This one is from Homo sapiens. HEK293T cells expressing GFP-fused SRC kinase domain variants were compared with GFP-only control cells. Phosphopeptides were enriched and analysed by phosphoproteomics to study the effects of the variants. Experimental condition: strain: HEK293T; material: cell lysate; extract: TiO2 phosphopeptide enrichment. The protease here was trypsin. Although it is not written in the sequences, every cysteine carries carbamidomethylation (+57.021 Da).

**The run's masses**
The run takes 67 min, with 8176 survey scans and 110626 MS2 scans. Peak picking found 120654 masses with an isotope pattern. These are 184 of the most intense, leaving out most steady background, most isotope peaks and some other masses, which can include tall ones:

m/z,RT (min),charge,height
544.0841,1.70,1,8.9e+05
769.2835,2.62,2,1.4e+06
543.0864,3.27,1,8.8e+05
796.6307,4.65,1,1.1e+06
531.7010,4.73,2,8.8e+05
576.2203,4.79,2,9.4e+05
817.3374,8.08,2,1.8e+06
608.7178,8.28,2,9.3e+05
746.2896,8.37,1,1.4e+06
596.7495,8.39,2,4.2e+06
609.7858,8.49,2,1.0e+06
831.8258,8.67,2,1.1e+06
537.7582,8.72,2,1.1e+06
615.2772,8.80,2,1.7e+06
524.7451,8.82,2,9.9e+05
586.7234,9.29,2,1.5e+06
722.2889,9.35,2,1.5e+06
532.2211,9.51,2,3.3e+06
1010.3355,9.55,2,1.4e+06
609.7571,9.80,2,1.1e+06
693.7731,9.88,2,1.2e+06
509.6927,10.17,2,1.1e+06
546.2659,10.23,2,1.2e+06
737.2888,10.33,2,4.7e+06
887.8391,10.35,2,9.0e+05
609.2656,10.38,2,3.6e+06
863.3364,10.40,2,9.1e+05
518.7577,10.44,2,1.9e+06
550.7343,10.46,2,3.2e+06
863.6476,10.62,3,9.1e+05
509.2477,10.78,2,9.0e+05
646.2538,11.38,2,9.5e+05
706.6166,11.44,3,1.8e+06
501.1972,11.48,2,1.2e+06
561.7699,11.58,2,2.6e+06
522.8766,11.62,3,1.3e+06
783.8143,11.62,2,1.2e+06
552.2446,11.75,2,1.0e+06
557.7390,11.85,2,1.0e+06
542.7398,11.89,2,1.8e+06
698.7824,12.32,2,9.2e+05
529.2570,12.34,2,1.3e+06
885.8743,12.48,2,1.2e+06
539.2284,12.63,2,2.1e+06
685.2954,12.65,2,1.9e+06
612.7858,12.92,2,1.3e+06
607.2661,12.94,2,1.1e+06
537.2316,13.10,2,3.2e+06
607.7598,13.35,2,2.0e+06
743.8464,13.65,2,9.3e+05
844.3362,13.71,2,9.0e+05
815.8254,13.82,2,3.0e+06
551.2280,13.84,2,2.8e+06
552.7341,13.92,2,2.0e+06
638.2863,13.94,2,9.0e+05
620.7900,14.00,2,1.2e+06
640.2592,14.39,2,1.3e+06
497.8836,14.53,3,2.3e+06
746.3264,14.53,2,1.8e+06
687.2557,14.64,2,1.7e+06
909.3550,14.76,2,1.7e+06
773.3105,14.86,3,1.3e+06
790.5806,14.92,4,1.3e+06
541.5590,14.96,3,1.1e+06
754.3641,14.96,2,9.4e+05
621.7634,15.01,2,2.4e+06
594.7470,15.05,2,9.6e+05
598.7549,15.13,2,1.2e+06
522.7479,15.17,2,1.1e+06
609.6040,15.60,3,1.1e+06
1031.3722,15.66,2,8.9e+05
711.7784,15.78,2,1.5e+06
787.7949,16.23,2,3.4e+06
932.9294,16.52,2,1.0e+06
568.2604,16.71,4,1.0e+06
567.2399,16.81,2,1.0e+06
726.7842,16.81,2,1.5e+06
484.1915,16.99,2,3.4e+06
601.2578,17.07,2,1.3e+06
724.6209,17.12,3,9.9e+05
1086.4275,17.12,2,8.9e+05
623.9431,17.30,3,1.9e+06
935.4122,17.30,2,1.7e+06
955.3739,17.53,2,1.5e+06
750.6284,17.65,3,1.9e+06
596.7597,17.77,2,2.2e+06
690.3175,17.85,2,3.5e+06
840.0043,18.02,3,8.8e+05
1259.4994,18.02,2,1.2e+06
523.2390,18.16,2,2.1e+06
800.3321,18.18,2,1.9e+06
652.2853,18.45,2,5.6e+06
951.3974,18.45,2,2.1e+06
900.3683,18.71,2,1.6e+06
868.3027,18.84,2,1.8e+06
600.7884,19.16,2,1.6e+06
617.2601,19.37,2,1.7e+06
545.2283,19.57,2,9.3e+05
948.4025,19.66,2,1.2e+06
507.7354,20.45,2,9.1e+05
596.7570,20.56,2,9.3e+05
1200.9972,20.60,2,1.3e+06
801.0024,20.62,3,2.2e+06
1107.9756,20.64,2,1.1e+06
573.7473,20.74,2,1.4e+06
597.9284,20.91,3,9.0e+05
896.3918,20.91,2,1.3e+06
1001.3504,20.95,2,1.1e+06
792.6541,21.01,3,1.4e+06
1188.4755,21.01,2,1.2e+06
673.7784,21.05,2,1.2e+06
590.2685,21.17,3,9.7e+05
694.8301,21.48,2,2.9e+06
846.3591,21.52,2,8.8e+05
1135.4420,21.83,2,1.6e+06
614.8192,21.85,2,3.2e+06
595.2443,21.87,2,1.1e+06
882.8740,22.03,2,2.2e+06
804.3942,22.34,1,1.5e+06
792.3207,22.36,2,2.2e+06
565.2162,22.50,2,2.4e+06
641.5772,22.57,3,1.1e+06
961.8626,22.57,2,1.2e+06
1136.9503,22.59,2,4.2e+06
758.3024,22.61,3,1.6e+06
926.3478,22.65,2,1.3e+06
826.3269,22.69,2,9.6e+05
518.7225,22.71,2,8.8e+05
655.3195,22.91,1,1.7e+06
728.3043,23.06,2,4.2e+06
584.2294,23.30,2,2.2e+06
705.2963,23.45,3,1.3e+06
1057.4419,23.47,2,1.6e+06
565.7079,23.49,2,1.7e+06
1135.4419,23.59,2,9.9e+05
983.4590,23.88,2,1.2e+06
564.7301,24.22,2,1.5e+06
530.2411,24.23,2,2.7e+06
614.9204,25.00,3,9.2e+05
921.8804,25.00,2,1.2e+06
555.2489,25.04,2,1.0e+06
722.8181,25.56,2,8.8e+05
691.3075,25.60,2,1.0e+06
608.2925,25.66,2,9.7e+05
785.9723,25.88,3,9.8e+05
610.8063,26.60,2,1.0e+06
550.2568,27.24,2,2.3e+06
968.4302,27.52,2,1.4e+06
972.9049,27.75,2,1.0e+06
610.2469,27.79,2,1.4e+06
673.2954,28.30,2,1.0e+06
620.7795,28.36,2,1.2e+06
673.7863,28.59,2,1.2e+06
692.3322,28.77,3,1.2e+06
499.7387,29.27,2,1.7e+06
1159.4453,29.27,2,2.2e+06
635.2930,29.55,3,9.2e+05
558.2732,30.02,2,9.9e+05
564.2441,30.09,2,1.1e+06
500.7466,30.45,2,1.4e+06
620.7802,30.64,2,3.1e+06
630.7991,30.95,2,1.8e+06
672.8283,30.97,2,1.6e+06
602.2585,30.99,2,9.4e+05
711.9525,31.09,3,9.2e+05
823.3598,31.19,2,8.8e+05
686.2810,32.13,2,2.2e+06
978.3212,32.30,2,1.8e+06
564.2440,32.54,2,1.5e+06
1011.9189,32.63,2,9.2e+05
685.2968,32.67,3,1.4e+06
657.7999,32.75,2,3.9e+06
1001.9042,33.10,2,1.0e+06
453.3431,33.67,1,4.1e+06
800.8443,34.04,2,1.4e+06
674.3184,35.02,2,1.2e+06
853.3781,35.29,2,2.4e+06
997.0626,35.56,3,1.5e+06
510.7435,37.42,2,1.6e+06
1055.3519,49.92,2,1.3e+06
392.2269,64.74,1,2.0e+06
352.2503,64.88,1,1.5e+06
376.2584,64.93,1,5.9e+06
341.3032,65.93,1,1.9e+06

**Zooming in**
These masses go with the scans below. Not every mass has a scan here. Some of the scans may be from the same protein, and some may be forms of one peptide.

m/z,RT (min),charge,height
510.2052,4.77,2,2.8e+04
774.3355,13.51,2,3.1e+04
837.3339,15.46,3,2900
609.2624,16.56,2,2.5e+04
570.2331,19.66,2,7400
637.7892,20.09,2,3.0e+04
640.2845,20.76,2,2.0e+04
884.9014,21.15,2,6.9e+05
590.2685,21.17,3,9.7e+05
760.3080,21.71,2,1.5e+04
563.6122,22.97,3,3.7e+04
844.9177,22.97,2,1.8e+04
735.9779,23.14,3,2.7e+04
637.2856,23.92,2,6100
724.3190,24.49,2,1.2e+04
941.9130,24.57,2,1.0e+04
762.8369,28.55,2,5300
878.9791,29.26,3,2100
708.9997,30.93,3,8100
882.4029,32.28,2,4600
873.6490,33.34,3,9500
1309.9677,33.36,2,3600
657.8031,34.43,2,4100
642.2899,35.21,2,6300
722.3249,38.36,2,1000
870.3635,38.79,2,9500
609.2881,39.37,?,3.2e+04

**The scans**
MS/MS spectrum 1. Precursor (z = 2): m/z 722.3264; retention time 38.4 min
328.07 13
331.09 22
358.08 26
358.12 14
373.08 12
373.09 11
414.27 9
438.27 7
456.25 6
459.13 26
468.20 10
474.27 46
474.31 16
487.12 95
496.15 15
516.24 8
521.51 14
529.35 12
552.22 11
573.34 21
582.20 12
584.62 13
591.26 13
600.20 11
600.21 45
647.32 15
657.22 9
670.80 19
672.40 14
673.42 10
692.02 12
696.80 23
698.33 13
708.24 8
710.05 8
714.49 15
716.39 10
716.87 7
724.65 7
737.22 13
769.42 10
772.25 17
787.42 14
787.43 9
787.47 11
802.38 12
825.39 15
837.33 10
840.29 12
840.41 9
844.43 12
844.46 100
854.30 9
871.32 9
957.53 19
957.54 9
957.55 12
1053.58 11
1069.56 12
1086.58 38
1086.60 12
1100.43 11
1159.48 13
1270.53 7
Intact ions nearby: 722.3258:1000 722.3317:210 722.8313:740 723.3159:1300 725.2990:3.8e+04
Peak identities:
474.27,y4
573.34,y5 +V
672.40,y6 +V
787.43,y7 +D
844.46,y8 +G
957.54,y9 +L
1086.58,y10 +E
358.08,b2 +NY(+79.97)
487.12,b3 +E
600.21,b4 +L
657.22,b5 +G
772.25,b6 +D
871.32,b7 +V
456.25,y4-H2O
769.42,y7-H2O
1069.56,y10-NH3
582.20,b4-H2O
854.30,b7-NH3
459.13,a3
373.08,int(Y(+79.97)E)
Ranking:
1. NY(+79.97)ELGDVVEAVR	confident, 99%
Protein: E3 ubiquitin-protein ligase RNF31 (RNF31, Q96EP0)

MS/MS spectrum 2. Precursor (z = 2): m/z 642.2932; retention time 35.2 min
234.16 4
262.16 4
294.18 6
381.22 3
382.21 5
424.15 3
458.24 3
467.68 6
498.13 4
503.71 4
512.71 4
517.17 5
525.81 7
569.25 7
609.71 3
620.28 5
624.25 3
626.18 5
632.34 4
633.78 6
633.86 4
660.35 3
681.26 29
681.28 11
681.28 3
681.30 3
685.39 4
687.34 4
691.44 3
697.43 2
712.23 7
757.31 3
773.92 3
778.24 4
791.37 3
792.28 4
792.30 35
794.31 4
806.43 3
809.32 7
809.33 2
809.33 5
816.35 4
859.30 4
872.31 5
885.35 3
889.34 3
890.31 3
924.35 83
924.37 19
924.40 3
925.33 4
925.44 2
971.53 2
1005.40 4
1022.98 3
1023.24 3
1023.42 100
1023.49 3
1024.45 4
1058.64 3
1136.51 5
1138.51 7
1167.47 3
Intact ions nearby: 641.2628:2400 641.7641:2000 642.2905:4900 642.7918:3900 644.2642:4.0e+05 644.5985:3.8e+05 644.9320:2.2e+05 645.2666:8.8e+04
Peak identities:
294.18,y2 +FK
381.22,y3 +S
624.25,y4 +Y(+79.97)
681.26,y5 +G
809.33,y6 +Q
924.35,y7 +D
1023.42,y8 +V
1136.51,y9 +L
792.30,y6-NH3
1005.40,y8-H2O
503.71,y8-NH3(2+)
885.35,b7-H2O
633.78,prec-NH3(2+)
Ranking:
1. FLVDQGY(+79.97)SFK	confident, 98%
Protein: General transcription and DNA repair factor IIH helicase/translocase subunit XPB (ERCC3, P19447)

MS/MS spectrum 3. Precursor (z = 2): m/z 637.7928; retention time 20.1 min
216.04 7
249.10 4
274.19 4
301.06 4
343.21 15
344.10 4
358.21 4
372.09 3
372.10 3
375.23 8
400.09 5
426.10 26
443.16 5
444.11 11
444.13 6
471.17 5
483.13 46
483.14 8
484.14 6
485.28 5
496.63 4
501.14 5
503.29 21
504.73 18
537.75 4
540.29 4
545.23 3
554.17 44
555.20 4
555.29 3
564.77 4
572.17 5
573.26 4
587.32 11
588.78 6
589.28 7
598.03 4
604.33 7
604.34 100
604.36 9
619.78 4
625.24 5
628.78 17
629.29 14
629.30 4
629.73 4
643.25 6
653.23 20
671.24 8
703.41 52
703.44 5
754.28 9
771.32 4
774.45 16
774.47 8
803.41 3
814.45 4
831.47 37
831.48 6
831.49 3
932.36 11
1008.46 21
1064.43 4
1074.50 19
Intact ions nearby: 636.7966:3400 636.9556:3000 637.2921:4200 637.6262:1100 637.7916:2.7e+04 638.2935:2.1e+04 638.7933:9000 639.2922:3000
Peak identities:
375.23,y3 +TVR
503.29,y4 +Q
604.34,y5 +T
703.41,y6 +V
774.45,y7 +A
831.47,y8 +G
1074.50,y9 +Y(+79.97)
537.75,y9(2+)
444.11,b3 +EAY(+79.97)
501.14,b4 +G
572.17,b5 +A
671.24,b6 +V
358.21,y3-NH3
485.28,y4-H2O
587.32,y5-NH3
343.21,y6-H2O(2+)
814.45,y8-NH3
426.10,b3-H2O
483.13,b4-H2O
554.17,b5-H2O
653.23,b6-H2O
754.28,b7-H2O
643.25,a6
628.78,prec-H2O(2+)
301.06,int(Y(+79.97)G)
372.10,int(AY(+79.97)G)
471.17,int(Y(+79.97)GAV)
Ranking:
1. EAY(+79.97)GAVTQTVR	confident, 99%
Protein: Phosphomevalonate kinase (PMVK, Q15126)

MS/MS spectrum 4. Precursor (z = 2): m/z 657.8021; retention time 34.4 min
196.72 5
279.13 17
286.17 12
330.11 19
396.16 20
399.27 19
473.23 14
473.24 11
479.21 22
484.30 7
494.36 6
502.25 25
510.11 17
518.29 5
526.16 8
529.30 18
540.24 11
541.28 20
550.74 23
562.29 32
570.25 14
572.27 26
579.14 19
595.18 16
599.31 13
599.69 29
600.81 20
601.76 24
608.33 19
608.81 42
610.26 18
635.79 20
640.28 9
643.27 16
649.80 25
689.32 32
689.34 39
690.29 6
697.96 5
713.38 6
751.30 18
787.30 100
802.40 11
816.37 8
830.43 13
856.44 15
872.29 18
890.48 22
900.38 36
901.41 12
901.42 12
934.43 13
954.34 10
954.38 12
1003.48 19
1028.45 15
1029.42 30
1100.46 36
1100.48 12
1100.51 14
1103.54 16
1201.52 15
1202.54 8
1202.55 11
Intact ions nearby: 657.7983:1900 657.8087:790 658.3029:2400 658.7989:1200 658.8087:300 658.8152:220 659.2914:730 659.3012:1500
Peak identities:
473.24,y4
787.30,y6 +FS(+79.97)
900.38,y7 +I
1029.42,y8 +E
1100.46,y9 +A
550.74,y9(2+)
1201.52,y10 +T
286.17,b3 +ITA
689.32,y6-H3PO4
802.40,y7-H3PO4
1103.54,y10-H3PO4
608.81,prec-H3PO4(2+)
Ranking:
1. ITAEIFS(+79.97)PNDK	confident, 99%
Protein: Oxysterol-binding protein-related protein 9 (OSBPL9, Q96SU4)

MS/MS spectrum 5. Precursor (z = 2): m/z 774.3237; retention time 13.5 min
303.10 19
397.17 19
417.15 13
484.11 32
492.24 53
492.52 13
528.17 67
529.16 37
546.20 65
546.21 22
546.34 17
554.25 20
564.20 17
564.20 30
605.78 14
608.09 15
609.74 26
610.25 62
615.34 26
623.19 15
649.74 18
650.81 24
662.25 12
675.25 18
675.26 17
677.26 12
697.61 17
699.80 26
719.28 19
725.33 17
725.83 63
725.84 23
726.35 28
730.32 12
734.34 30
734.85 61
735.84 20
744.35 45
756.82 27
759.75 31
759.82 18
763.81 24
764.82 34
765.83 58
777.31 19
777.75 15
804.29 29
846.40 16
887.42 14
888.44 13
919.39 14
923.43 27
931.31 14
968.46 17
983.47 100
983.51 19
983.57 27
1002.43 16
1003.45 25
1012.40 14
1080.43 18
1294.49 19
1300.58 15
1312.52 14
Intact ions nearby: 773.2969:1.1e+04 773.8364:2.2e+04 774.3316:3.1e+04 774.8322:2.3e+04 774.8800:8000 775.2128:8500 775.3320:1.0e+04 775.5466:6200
Peak identities:
546.20,y3 +Y(+79.97)QR
675.25,y4 +E
804.29,y5 +E
609.74,y8(2+) +ERE
744.35,b6
1002.43,b8 +EE
725.33,prec-H3PO4(2+)
Ranking:
1. SIEEREEEY(+79.97)QR	fairly confident, 90%
Protein: R3H domain-containing protein 1 (R3HDM1, Q15032) (or a close relative)

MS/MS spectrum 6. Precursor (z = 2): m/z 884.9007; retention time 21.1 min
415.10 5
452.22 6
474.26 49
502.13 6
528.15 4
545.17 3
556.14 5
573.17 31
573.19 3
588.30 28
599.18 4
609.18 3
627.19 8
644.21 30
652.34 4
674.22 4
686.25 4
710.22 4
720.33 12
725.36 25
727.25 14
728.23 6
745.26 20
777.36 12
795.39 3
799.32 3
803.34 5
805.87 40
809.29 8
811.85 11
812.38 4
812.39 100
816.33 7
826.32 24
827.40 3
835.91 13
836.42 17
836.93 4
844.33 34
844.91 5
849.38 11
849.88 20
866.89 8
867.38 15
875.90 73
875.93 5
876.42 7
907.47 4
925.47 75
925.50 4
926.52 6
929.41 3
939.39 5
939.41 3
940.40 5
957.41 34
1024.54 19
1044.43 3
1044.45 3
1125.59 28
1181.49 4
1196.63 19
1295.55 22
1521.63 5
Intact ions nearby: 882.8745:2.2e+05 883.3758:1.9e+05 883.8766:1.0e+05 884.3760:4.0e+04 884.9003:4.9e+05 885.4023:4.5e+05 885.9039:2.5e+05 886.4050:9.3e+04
Peak identities:
474.26,y4
588.30,y5 +N
725.36,y6 +H
812.39,y7 +S
925.47,y8 +I
1024.54,y9 +V
1125.59,y10 +T
1196.63,y11 +A
720.33,y12(2+) +Y(+79.97)
777.36,y13(2+) +N
805.87,y14(2+) +G
849.38,y15(2+) +S
573.17,b5
644.21,b6 +A
745.26,b7 +T
844.33,b8 +V
957.41,b9 +I
1044.43,b10 +S
1181.49,b11 +H
1295.55,b12 +N
1521.63,b14 +PE
811.85,b15(2+) +T
907.47,y8-H2O
556.14,b5-NH3
627.19,b6-NH3
727.25,b7-H2O
728.23,b7-NH3
826.32,b8-H2O
939.39,b9-H2O
803.34,b15-NH3(2+)
545.17,a5
816.33,a8
835.91,prec-H3PO4(2+)
875.90,prec-H2O(2+)
415.10,int(GNY(+79.97))
452.22,int(ISHN)
502.13,int(SGNY(+79.97))
836.42,prec-H3PO4(2+) isotope
849.88,y15(2+) isotope
940.40,b9-H2O isotope
Ranking:
1. ASGNY(+79.97)ATVISHNPETK	confident, 99%
Protein: Large ribosomal subunit protein uL2 (RPL8, P62917)

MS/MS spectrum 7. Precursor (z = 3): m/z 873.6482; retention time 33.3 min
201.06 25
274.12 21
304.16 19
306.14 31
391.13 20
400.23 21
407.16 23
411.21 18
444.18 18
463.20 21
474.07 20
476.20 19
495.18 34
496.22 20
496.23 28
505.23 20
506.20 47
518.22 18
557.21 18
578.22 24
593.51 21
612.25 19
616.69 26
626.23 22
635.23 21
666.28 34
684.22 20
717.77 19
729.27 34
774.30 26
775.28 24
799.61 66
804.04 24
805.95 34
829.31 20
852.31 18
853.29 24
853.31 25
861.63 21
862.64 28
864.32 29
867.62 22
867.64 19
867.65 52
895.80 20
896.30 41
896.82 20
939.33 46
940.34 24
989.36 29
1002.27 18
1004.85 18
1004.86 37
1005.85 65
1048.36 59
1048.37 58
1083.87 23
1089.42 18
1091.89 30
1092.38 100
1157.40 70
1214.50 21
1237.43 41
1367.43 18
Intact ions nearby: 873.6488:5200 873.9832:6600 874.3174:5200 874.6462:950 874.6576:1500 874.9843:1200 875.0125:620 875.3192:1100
Peak identities:
729.27,y5
989.36,y7 +ME
495.18,y7(2+)
616.69,y8(2+) +Y(+79.97)
895.80,y14(2+)
939.33,y15(2+) +S
1004.85,y16(2+) +M
1048.36,y17(2+) +S
1091.89,y18(2+) +S
1157.40,y19(2+) +M
306.14,b3 +FGT
829.31,b8
506.20,b5-H2O
867.65,prec-H2O(3+)
407.16,int(TMSS)
896.30,y14(2+) isotope
Ranking:
1. FGTMSSMSGADDTVY(+79.97)MEY(+79.97)HSSR	fairly confident, 90%
Protein: General transcription and DNA repair factor IIH helicase/translocase subunit XPB (ERCC3, P19447)

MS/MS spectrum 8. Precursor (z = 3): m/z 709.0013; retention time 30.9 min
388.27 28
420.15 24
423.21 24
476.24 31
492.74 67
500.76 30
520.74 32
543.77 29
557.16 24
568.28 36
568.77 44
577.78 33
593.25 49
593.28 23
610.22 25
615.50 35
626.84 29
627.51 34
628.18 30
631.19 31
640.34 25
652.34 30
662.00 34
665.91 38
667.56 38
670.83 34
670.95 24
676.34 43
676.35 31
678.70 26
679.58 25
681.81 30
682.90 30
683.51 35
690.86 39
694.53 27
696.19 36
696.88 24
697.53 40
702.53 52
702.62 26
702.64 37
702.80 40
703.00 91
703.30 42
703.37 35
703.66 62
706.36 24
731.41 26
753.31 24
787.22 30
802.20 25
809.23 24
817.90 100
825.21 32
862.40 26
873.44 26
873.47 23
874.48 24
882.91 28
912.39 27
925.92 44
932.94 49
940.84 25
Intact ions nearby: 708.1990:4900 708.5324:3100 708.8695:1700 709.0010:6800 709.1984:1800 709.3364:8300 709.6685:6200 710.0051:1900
Peak identities:
873.47,y8
520.74,y9(2+) +S(+79.97)
817.90,y15(2+)
932.94,y17(2+) +TE
492.74,b9(2+)
925.92,b17(2+)
640.34,y12-H3PO4(2+)
577.78,b11-H3PO4(2+)
676.34,prec-H3PO4(3+)
703.00,prec-H2O(3+)
874.48,y8 isotope
Ranking:
1. YPTEGISHVTS(+79.97)PSSDVIQK	leaning, 80%
2. YPTEGISHVT(+79.97)SPSSDVIQK	doubtful, 10%
Positional isomers that this scan does not fully resolve.
Protein: Centrosomal protein of 85 kDa (CEP85, Q6P2H3)

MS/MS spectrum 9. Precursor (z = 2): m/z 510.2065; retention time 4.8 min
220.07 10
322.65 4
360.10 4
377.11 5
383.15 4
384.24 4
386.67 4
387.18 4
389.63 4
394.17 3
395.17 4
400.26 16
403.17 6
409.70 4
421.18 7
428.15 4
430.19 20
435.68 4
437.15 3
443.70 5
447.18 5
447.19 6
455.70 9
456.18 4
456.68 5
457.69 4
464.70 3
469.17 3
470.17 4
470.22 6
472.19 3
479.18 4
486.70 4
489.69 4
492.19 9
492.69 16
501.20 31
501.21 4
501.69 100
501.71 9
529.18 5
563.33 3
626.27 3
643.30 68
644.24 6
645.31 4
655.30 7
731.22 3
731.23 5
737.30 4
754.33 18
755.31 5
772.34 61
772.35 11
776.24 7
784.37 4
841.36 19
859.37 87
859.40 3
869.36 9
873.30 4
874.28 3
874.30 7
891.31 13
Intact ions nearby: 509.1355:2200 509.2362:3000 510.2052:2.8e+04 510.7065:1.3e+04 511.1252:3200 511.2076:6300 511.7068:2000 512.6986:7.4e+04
Peak identities:
400.26,y3 +RPK
643.30,y4 +Y(+79.97)
772.34,y5 +E
386.67,y5(2+)
859.37,y6 +S
430.19,y6(2+)
377.11,b3 +CSE
776.24,b5 +Y(+79.97)R
873.30,b6 +P
437.15,b6(2+)
626.27,y4-NH3
754.33,y5-H2O
755.31,y5-NH3
841.36,y6-H2O
421.18,y6-H2O(2+)
428.15,b6-H2O(2+)
220.07,a2
501.20,prec-H2O(2+)
501.69,prec-NH3(2+)
529.18,int(EY(+79.97)R)
Ranking:
1. CSEY(+79.97)RPK	confident, 99%
Protein: High mobility group protein B1 (HMGB1, P09429) (or a close relative)

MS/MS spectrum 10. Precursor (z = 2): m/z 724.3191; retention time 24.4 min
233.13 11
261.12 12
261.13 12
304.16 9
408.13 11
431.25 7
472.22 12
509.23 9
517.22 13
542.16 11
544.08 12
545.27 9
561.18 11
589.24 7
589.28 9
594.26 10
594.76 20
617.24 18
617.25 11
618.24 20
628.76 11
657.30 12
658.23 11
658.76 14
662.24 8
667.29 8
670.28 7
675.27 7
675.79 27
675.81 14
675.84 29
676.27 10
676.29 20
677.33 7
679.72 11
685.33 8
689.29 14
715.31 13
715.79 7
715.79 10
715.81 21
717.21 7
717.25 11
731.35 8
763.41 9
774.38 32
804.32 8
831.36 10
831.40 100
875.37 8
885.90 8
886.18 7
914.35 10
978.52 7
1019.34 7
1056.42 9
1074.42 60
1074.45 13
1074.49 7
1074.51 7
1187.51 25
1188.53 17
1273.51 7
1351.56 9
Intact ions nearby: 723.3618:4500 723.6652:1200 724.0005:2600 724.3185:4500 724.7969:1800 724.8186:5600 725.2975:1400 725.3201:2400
Peak identities:
304.16,y2 +ER
677.33,y6
774.38,y7 +P
831.40,y8 +G
1074.42,y9 +Y(+79.97)
1187.51,y10 +I
594.26,y10(2+)
675.79,y11(2+) +Y
261.12,b2 +PY
617.24,b4 +IY(+79.97)
1273.51,b11
472.22,y4-NH3
1056.42,y9-H2O
233.13,a2
589.24,a4
715.31,prec-H2O(2+)
715.81,prec-NH3(2+)
Ranking:
1. PYIY(+79.97)GPTSQGER	confident, 99%
Protein: General transcription and DNA repair factor IIH helicase/translocase subunit XPB (ERCC3, P19447)

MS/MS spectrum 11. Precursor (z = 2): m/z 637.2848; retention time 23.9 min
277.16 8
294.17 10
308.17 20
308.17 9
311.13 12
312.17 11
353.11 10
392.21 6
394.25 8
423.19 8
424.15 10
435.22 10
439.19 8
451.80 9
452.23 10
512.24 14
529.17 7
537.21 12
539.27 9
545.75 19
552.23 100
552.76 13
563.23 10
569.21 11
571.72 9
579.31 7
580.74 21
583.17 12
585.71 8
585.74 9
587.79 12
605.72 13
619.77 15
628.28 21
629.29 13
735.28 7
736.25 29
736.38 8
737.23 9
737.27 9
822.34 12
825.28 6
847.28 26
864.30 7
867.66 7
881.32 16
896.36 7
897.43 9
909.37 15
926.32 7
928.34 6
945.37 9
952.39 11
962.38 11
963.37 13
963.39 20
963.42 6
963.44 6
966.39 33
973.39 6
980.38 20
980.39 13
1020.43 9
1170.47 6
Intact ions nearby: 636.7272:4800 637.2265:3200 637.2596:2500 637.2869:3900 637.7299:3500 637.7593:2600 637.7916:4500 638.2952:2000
Peak identities:
579.31,y5
822.34,y6 +Y(+79.97)
909.37,y7 +S
966.39,y8 +G
552.23,y9(2+) +H
580.74,y10(2+) +G
308.17,b3 +LGH
452.23,b5 +GS
881.32,b8 +Y(+79.97)GE
980.39,b9 +V
277.16,y2-NH3
962.38,b9-H2O
952.39,a9
628.28,prec-H2O(2+)
Ranking:
1. LGHGSY(+79.97)GEVFK	confident, 99%
Protein: Membrane-associated tyrosine- and threonine-specific cdc2-inhibitory kinase (PKMYT1, Q99640)

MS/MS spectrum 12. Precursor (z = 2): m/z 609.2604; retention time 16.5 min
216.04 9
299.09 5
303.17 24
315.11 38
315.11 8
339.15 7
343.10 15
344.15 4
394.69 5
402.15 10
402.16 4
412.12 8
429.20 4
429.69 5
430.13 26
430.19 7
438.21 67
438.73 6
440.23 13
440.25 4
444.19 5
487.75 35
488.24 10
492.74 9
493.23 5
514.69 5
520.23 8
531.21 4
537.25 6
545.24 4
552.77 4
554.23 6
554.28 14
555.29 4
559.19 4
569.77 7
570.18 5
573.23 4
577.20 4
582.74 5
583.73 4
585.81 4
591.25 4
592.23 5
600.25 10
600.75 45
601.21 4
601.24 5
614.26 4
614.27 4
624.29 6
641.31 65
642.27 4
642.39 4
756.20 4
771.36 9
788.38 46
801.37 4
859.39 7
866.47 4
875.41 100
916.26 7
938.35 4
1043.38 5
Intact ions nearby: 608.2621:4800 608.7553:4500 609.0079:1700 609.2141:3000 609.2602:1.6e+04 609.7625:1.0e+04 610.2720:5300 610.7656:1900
Peak identities:
303.17,y2 +QR
440.23,y3 +H
554.28,y4 +N
641.31,y5 +S
788.38,y6 +F
394.69,y6(2+)
875.41,y7 +S
438.21,y7(2+)
487.75,y8(2+) +V
343.10,b2 +Y(+79.97)V
430.13,b3 +S
577.20,b4 +F
1043.38,b8
537.25,y4-NH3
624.29,y5-NH3
771.36,y6-NH3
429.20,y7-H2O(2+)
429.69,y7-NH3(2+)
412.12,b3-H2O
559.19,b4-H2O
216.04,a1
315.11,a2
402.15,a3
600.25,prec-H2O(2+)
600.75,prec-NH3(2+)
Ranking:
1. Y(+79.97)VSFSNHQR	confident, 99%
Protein: Zinc finger protein 814 (ZNF814, B7Z6K7) (or a close relative)

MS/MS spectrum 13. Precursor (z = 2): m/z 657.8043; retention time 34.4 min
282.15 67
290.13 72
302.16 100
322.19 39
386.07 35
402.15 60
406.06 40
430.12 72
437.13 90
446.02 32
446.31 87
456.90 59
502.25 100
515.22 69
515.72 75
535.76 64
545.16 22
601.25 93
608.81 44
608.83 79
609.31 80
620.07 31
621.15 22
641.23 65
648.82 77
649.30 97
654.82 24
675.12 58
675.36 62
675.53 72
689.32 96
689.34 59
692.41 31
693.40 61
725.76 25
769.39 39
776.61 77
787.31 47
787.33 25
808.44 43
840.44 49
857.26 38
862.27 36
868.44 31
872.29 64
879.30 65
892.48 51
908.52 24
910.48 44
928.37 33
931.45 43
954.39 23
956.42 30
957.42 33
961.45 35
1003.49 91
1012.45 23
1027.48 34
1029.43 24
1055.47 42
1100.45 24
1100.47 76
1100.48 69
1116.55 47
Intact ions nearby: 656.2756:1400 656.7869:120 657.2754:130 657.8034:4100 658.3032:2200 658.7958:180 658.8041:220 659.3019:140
Same precursor as scan 4 and at about the same time. Shared peaks include that scan's y6, y8 and y9.
Peak identities:
787.31,y6
1029.43,y8 +EI
515.22,y8(2+)
1100.47,y9 +A
601.25,y10(2+) +T
675.36,b6
689.32,y6-H3PO4
931.45,y8-H3PO4
608.81,prec-H3PO4(2+)
515.72,y8(2+) isotope
Ranking:
1. ITAEIFS(+79.97)PNDK	confident, 98%
Protein: Oxysterol-binding protein-related protein 9 (OSBPL9, Q96SU4)

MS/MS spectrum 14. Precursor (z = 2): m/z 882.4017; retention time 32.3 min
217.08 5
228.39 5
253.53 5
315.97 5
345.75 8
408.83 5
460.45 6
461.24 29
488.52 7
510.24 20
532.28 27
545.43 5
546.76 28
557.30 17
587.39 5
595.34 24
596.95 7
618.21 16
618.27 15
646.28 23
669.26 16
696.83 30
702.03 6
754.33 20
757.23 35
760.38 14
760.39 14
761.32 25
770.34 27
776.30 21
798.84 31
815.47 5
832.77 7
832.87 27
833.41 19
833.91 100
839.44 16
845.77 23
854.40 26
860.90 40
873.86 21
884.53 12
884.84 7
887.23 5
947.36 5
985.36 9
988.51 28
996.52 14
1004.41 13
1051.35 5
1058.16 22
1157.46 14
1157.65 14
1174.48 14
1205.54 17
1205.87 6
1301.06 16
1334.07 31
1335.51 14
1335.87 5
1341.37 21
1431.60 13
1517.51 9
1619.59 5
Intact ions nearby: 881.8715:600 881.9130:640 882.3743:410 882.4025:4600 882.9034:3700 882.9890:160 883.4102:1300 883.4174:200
Peak identities:
760.39,y7
988.51,y9 +LD
776.30,b7
1004.41,b9 +LD
1431.60,b13
557.30,y5-H2O
833.41,prec-H3PO4(2+)
Ranking:
1. GLSDHVS(+79.97)LDGQELGTR	tentative, 60%
Protein: SH3 domain-binding protein 5-like (SH3BP5L, Q7L8J4), if the peptide is right

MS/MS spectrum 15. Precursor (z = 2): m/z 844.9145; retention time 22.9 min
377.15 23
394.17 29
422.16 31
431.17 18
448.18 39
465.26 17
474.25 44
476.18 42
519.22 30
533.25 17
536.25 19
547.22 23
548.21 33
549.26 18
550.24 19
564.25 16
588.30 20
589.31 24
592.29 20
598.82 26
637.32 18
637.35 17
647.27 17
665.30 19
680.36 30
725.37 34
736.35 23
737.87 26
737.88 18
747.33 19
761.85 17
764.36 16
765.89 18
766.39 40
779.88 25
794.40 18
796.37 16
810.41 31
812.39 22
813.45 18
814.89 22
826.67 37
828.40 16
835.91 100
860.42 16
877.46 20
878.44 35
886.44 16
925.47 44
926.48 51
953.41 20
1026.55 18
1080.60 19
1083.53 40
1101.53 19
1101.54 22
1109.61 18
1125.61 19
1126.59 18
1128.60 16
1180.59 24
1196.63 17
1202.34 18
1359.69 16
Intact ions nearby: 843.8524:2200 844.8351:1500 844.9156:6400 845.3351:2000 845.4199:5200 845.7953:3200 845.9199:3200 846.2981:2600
Against scan 6, the neutral mass is about 79.97 Da lighter. Recurring here: that scan's y4, y5, y6, y7, y8, y10 and y11. Moved by the same mass: scan 6's b6 to 564.25, b7 to 665.30, b8 to 764.36, b9 to 877.46, b11 to 1101.53.
Peak identities:
474.25,y4
588.30,y5 +N
725.37,y6 +H
812.39,y7 +S
925.47,y8 +I
1125.61,y10 +TV
1196.63,y11 +A
598.82,y11(2+)
1359.69,y12 +Y
680.36,y12(2+)
765.89,y14(2+) +GN
564.25,b6
665.30,b7 +T
764.36,b8 +V
877.46,b9 +I
1101.53,b11 +SH
476.18,b5-NH3
547.22,b6-NH3
647.27,b7-H2O
747.33,b8-NH3
860.42,b9-NH3
1083.53,b11-H2O
536.25,a6
835.91,prec-H2O(2+)
926.48,y8 isotope
Ranking:
1. ASGNYATVISHNPETK	confident, 99%
Protein: Large ribosomal subunit protein uL2 (RPL8, P62917)

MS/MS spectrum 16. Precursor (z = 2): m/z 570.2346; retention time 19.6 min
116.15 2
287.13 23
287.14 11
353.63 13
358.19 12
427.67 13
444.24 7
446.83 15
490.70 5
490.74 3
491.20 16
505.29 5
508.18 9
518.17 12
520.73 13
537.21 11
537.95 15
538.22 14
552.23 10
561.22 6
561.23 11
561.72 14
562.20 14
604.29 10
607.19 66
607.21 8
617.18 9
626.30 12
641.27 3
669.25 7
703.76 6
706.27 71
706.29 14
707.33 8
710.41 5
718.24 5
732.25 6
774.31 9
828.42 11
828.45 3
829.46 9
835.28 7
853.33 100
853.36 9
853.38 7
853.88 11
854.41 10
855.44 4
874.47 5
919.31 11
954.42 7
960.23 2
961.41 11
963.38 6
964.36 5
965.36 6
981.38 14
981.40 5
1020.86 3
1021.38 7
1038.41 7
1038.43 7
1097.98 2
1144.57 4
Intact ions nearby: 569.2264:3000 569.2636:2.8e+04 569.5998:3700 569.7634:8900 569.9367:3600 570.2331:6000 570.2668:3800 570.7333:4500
Peak identities:
607.19,y4
706.27,y5 +V
353.63,y5(2+)
853.33,y6 +F
981.38,y7 +Q
491.20,y7(2+)
1038.41,y8 +G
287.14,b3 +TGQ
964.36,y7-NH3
1021.38,y8-NH3
919.31,b7-NH3
561.23,prec-H2O(2+)
561.72,prec-NH3(2+)
965.36,y7-NH3 isotope
Ranking:
1. TGQFVY(+79.97)CGK	confident, 99%
Protein: Large ribosomal subunit protein uL2 (RPL8, P62917)

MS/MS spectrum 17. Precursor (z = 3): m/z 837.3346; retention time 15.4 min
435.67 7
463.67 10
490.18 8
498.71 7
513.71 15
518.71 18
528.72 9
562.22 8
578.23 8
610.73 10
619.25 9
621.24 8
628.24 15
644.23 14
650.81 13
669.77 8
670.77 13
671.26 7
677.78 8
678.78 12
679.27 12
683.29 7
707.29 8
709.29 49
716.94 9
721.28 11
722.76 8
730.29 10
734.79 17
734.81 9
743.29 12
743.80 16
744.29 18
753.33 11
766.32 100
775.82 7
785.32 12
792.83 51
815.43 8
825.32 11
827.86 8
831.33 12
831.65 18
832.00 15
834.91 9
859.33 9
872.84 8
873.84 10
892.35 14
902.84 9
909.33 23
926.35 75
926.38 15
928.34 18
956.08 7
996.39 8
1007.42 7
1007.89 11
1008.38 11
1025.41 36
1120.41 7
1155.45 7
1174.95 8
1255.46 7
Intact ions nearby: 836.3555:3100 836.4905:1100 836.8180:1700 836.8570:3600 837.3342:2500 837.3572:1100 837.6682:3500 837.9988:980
Peak identities:
709.29,y6
766.32,y7 +G
926.35,y8 +C
463.67,y8(2+)
1025.41,y9 +V
753.33,b7
996.39,b9 +NE
498.71,b9(2+)
1255.46,b12 +GSD
628.24,b12(2+)
678.78,b13(2+) +T
743.29,b14(2+) +E
792.83,b15(2+) +V
872.84,b16(2+) +C
909.33,y8-NH3
1007.42,y9-H2O
1008.38,y9-NH3
928.34,y17-NH3(2+)
518.71,b10-NH3(2+)
562.22,b11-NH3(2+)
619.25,b12-H2O(2+)
669.77,b13-H2O(2+)
734.79,b14-NH3(2+)
892.35,b17-H2O(2+)
831.33,prec-H2O(3+)
831.65,prec-NH3(3+)
743.80,b14(2+) isotope
Ranking:
1. HTPNTSDNEGSDTEVCGPNS(+79.97)PSK	leaning, 75%
2. HTPNTSDNEGSDTEVCGPNSPS(+79.97)K	doubtful, 15%
Positional isomers that this scan does not fully resolve.
Protein: PDZ domain-containing protein 8 (PDZD8, Q8NEN9)

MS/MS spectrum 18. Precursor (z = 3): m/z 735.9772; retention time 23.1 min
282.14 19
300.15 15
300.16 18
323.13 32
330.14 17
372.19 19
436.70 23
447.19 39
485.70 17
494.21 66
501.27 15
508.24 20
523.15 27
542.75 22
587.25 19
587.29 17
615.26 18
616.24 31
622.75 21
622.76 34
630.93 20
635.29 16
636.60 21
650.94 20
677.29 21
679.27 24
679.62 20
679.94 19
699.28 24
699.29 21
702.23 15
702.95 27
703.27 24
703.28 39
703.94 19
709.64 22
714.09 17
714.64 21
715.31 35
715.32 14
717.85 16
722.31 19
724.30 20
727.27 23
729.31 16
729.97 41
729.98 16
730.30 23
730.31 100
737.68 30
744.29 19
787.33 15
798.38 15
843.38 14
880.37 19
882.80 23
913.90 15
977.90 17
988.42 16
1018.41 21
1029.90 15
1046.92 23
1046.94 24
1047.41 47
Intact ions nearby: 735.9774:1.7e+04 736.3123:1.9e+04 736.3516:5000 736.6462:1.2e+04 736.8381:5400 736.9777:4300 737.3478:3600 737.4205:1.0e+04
Peak identities:
616.24,y4
744.29,y5 +Q
436.70,y6(2+) +K
494.21,y7(2+) +D
587.25,y9(2+) +AD
622.76,y10(2+) +A
730.31,y12(2+) +NT
787.33,y13(2+) +N
880.37,y14(2+) +W
1018.41,y16(2+) +EM(+15.99)
679.27,y16(3+)
1046.92,y17(2+) +G
300.16,b3 +LGE
447.19,b4 +M(+15.99)
727.27,y5-NH3
485.70,y7-NH3(2+)
282.14,b3-H2O
615.26,b5-H2O
729.31,b6-H2O
714.64,prec-CH4SO(3+)
729.97,prec-H2O(3+)
730.30,prec-NH3(3+)
Ranking:
1. LGEM(+15.99)WNNTAADDKQPY(+79.97)EK	confident, 99%
Protein: High mobility group protein B1 (HMGB1, P09429)

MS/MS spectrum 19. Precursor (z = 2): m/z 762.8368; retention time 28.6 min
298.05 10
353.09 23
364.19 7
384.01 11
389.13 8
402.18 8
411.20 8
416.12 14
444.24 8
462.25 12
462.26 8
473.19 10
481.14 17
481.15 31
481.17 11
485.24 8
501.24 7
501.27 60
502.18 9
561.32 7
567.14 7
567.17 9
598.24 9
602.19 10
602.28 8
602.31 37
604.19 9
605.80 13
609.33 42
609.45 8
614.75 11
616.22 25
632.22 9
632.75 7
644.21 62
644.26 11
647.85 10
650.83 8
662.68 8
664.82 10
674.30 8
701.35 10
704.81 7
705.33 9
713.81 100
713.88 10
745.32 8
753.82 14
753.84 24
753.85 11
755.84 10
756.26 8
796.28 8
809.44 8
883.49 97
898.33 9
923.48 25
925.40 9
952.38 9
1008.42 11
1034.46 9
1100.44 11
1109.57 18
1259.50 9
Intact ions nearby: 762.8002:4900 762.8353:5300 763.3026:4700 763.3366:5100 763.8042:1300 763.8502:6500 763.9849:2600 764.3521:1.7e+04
Peak identities:
462.25,y4
609.33,y5 +F
809.44,y7 +TV
923.48,y8 +N
416.12,b3 +YAT(+79.97)
602.19,b5 +GE
444.24,y4-H2O
898.33,b8-H2O
1259.50,b11-H2O
753.82,prec-H2O(2+)
Ranking:
1. YAT(+79.97)GENTVFVDTK	tentative, 50%
2. Y(+79.97)ATGENTVFVDTK	doubtful, 35%
Positional isomers that this scan does not fully resolve.
Protein: Oxysterol-binding protein-related protein 9 (OSBPL9, Q96SU4)

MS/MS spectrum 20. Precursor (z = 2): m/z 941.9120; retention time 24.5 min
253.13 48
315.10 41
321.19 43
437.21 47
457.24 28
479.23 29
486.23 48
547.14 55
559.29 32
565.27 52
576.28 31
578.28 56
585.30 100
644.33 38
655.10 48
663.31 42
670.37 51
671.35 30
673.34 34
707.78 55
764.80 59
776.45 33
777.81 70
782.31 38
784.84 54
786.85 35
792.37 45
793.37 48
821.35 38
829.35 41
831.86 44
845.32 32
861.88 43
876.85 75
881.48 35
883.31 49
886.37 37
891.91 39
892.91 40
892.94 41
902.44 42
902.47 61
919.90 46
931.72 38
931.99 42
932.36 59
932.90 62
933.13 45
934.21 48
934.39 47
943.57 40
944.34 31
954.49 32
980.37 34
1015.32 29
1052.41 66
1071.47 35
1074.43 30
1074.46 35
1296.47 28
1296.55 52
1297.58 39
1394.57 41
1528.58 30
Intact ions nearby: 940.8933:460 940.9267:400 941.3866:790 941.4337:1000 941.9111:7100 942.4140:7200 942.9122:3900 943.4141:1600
Peak identities:
576.28,y5
1074.43,y9
1052.41,b7
1394.57,b11
876.85,y14-NH3(2+)
792.37,b6-NH3
892.91,prec-H3PO4(2+)
932.90,prec-H2O(2+)
Ranking:
1. LNKPY(+79.97)IY(+79.97)GPTSQGER	fairly confident, 90%
Protein: General transcription and DNA repair factor IIH helicase/translocase subunit XPB (ERCC3, P19447)

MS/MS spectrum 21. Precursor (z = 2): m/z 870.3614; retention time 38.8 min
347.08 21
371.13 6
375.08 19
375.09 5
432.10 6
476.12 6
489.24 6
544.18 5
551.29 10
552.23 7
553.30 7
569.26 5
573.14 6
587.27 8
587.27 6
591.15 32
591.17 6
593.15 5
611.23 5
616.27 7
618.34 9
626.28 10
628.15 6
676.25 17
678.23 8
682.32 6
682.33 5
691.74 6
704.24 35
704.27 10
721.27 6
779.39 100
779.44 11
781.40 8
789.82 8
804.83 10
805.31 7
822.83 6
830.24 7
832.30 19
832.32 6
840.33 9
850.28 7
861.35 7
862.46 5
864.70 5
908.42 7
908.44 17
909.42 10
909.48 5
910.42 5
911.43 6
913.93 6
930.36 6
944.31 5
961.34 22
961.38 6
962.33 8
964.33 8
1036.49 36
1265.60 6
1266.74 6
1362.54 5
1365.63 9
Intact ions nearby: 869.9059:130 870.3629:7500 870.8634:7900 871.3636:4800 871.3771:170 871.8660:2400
Peak identities:
551.29,y5
682.33,y6 +M
779.39,y7 +P
908.42,y8 +E
1036.49,y9 +Q
1365.63,y12 +TDI
804.83,y13(2+) +Y(+79.97)
375.08,b2 +MY(+79.97)
476.12,b3 +T
591.15,b4 +D
704.24,b5 +I
832.30,b6 +Q
961.34,b7 +E
573.14,b4-H2O
944.31,b7-NH3
347.08,a2
861.35,prec-H2O(2+)
Ranking:
1. MY(+79.97)TDIQEPMFSAAR	confident, 99%
Protein: Ubiquilin-4 (UBQLN4, Q9NRR5)

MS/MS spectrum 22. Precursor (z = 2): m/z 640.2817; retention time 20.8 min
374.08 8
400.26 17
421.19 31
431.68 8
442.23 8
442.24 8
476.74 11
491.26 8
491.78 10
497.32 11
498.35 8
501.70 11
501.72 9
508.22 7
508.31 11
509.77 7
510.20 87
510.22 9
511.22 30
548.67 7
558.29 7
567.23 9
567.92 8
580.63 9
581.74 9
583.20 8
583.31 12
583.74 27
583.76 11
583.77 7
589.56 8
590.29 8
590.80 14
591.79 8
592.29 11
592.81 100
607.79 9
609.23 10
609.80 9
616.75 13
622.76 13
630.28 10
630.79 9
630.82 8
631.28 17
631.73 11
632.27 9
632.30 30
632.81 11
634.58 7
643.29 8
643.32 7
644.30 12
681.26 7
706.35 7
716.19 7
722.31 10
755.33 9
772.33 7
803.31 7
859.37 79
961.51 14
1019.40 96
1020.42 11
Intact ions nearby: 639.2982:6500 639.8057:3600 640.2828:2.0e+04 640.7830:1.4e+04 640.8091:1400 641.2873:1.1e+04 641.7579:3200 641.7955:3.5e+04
Compared with scan 9, the neutral mass is about 260.15 Da heavier. Shared peaks include scan 9's y3, y4, y5 and y6. Moved by the same mass, divided by the ion's charge: that scan's b6(2+) to 567.23 (b8(2+) here).
Peak identities:
400.26,y3 +RPK
643.29,y4 +Y(+79.97)
772.33,y5 +E
859.37,y6 +S
1019.40,y7 +C
510.20,y7(2+)
583.74,y8(2+) +F
421.19,b3 +LFC
508.22,b4 +S
567.23,b8(2+)
501.70,y7-NH3(2+)
631.28,prec-H2O(2+)
Ranking:
1. LFCSEY(+79.97)RPK	confident, 99%
Protein: High mobility group protein B1 (HMGB1, P09429) (or a close relative)

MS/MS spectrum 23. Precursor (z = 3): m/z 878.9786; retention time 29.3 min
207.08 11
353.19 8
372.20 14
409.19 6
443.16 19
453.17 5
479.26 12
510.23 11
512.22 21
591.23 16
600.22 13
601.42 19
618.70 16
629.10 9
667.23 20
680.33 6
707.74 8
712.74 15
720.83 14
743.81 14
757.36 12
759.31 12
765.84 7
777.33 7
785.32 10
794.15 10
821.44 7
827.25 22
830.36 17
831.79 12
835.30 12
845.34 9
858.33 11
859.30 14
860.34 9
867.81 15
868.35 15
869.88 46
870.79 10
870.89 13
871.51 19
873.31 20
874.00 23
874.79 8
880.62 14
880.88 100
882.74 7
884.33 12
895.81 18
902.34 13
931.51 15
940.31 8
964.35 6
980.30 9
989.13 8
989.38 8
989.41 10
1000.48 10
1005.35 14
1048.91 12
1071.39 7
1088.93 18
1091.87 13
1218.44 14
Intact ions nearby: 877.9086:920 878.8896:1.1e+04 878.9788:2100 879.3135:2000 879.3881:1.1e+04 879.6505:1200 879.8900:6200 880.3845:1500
Peak identities:
858.33,y6
831.79,y12(2+)
895.81,y14(2+) +GA
1091.87,y18(2+)
453.17,b4
902.34,b9
707.74,y10-H2O(2+)
884.33,b9-H2O
873.31,prec-NH3(3+)
Ranking:
1. FGTM(+15.99)SSMSGADDTVY(+79.97)MEY(+79.97)HSSR	tentative, 55%
Protein: General transcription and DNA repair factor IIH helicase/translocase subunit XPB (ERCC3, P19447), if the peptide is right

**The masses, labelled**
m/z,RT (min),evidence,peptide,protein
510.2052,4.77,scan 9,CSEY(+79.97)RPK,HMGB1 (or a close relative)
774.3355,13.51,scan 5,SIEEREEEY(+79.97)QR,R3HDM1 (or a close relative)
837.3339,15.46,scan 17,HTPNTSDNEGSDTEVCGPNS(+79.97)PSK (site uncertain),PDZD8
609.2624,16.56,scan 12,Y(+79.97)VSFSNHQR,ZNF814 (or a close relative)
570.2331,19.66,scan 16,TGQFVY(+79.97)CGK,RPL8
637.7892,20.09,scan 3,EAY(+79.97)GAVTQTVR,PMVK
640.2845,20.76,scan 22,LFCSEY(+79.97)RPK,HMGB1 (or a close relative)
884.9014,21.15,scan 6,ASGNY(+79.97)ATVISHNPETK,RPL8
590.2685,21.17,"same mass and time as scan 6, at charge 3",ASGNY(+79.97)ATVISHNPETK,RPL8
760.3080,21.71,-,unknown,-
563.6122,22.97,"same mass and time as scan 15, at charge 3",ASGNYATVISHNPETK,RPL8
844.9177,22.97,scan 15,ASGNYATVISHNPETK,RPL8
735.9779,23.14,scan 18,LGEM(+15.99)WNNTAADDKQPY(+79.97)EK,HMGB1
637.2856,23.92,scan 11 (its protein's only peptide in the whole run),LGHGSY(+79.97)GEVFK,PKMYT1 (rests on one peptide)
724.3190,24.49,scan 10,PYIY(+79.97)GPTSQGER,ERCC3
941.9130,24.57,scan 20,LNKPY(+79.97)IY(+79.97)GPTSQGER,ERCC3
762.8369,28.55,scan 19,YAT(+79.97)GENTVFVDTK (site uncertain),OSBPL9
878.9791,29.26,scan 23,FGTM(+15.99)SSMSGADDTVY(+79.97)MEY(+79.97)HSSR (uncertain),"ERCC3, if the peptide is right"
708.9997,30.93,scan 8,YPTEGISHVTS(+79.97)PSSDVIQK (site uncertain),CEP85
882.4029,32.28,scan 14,GLSDHVS(+79.97)LDGQELGTR (uncertain),"SH3BP5L, if the peptide is right"
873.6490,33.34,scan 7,FGTMSSMSGADDTVY(+79.97)MEY(+79.97)HSSR,ERCC3
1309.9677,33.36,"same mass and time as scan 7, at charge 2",FGTMSSMSGADDTVY(+79.97)MEY(+79.97)HSSR,ERCC3
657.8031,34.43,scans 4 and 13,ITAEIFS(+79.97)PNDK,OSBPL9
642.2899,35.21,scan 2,FLVDQGY(+79.97)SFK,ERCC3
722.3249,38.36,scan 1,NY(+79.97)ELGDVVEAVR,RNF31
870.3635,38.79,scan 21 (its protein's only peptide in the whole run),MY(+79.97)TDIQEPMFSAAR,UBQLN4 (rests on one peptide)
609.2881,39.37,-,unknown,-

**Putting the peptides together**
- Scans 2, 7, 10 and 20: 4 peptides of General transcription and DNA repair factor IIH helicase/translocase subunit XPB (ERCC3, P19447). These scans cover residues 575-589, 679-688 and 744-765 of its 782 residues. Scan 23 may belong here too.
- Scans 4, 13 and 19: 2 peptides of Oxysterol-binding protein-related protein 9 (OSBPL9, Q96SU4). These scans cover residues 605-615 and 633-645 of its 736 residues.
- Scans 6, 15 and 16: 2 peptides of Large ribosomal subunit protein uL2 (RPL8, P62917). These scans cover residues 84-92 and 129-144 of its 257 residues.
- Scans 9, 18 and 22: 3 peptides of High mobility group protein B1 (HMGB1, P09429). These scans cover residues 104-112 and 129-146 of its 215 residues. 2 of the peptides could also come from a close relative.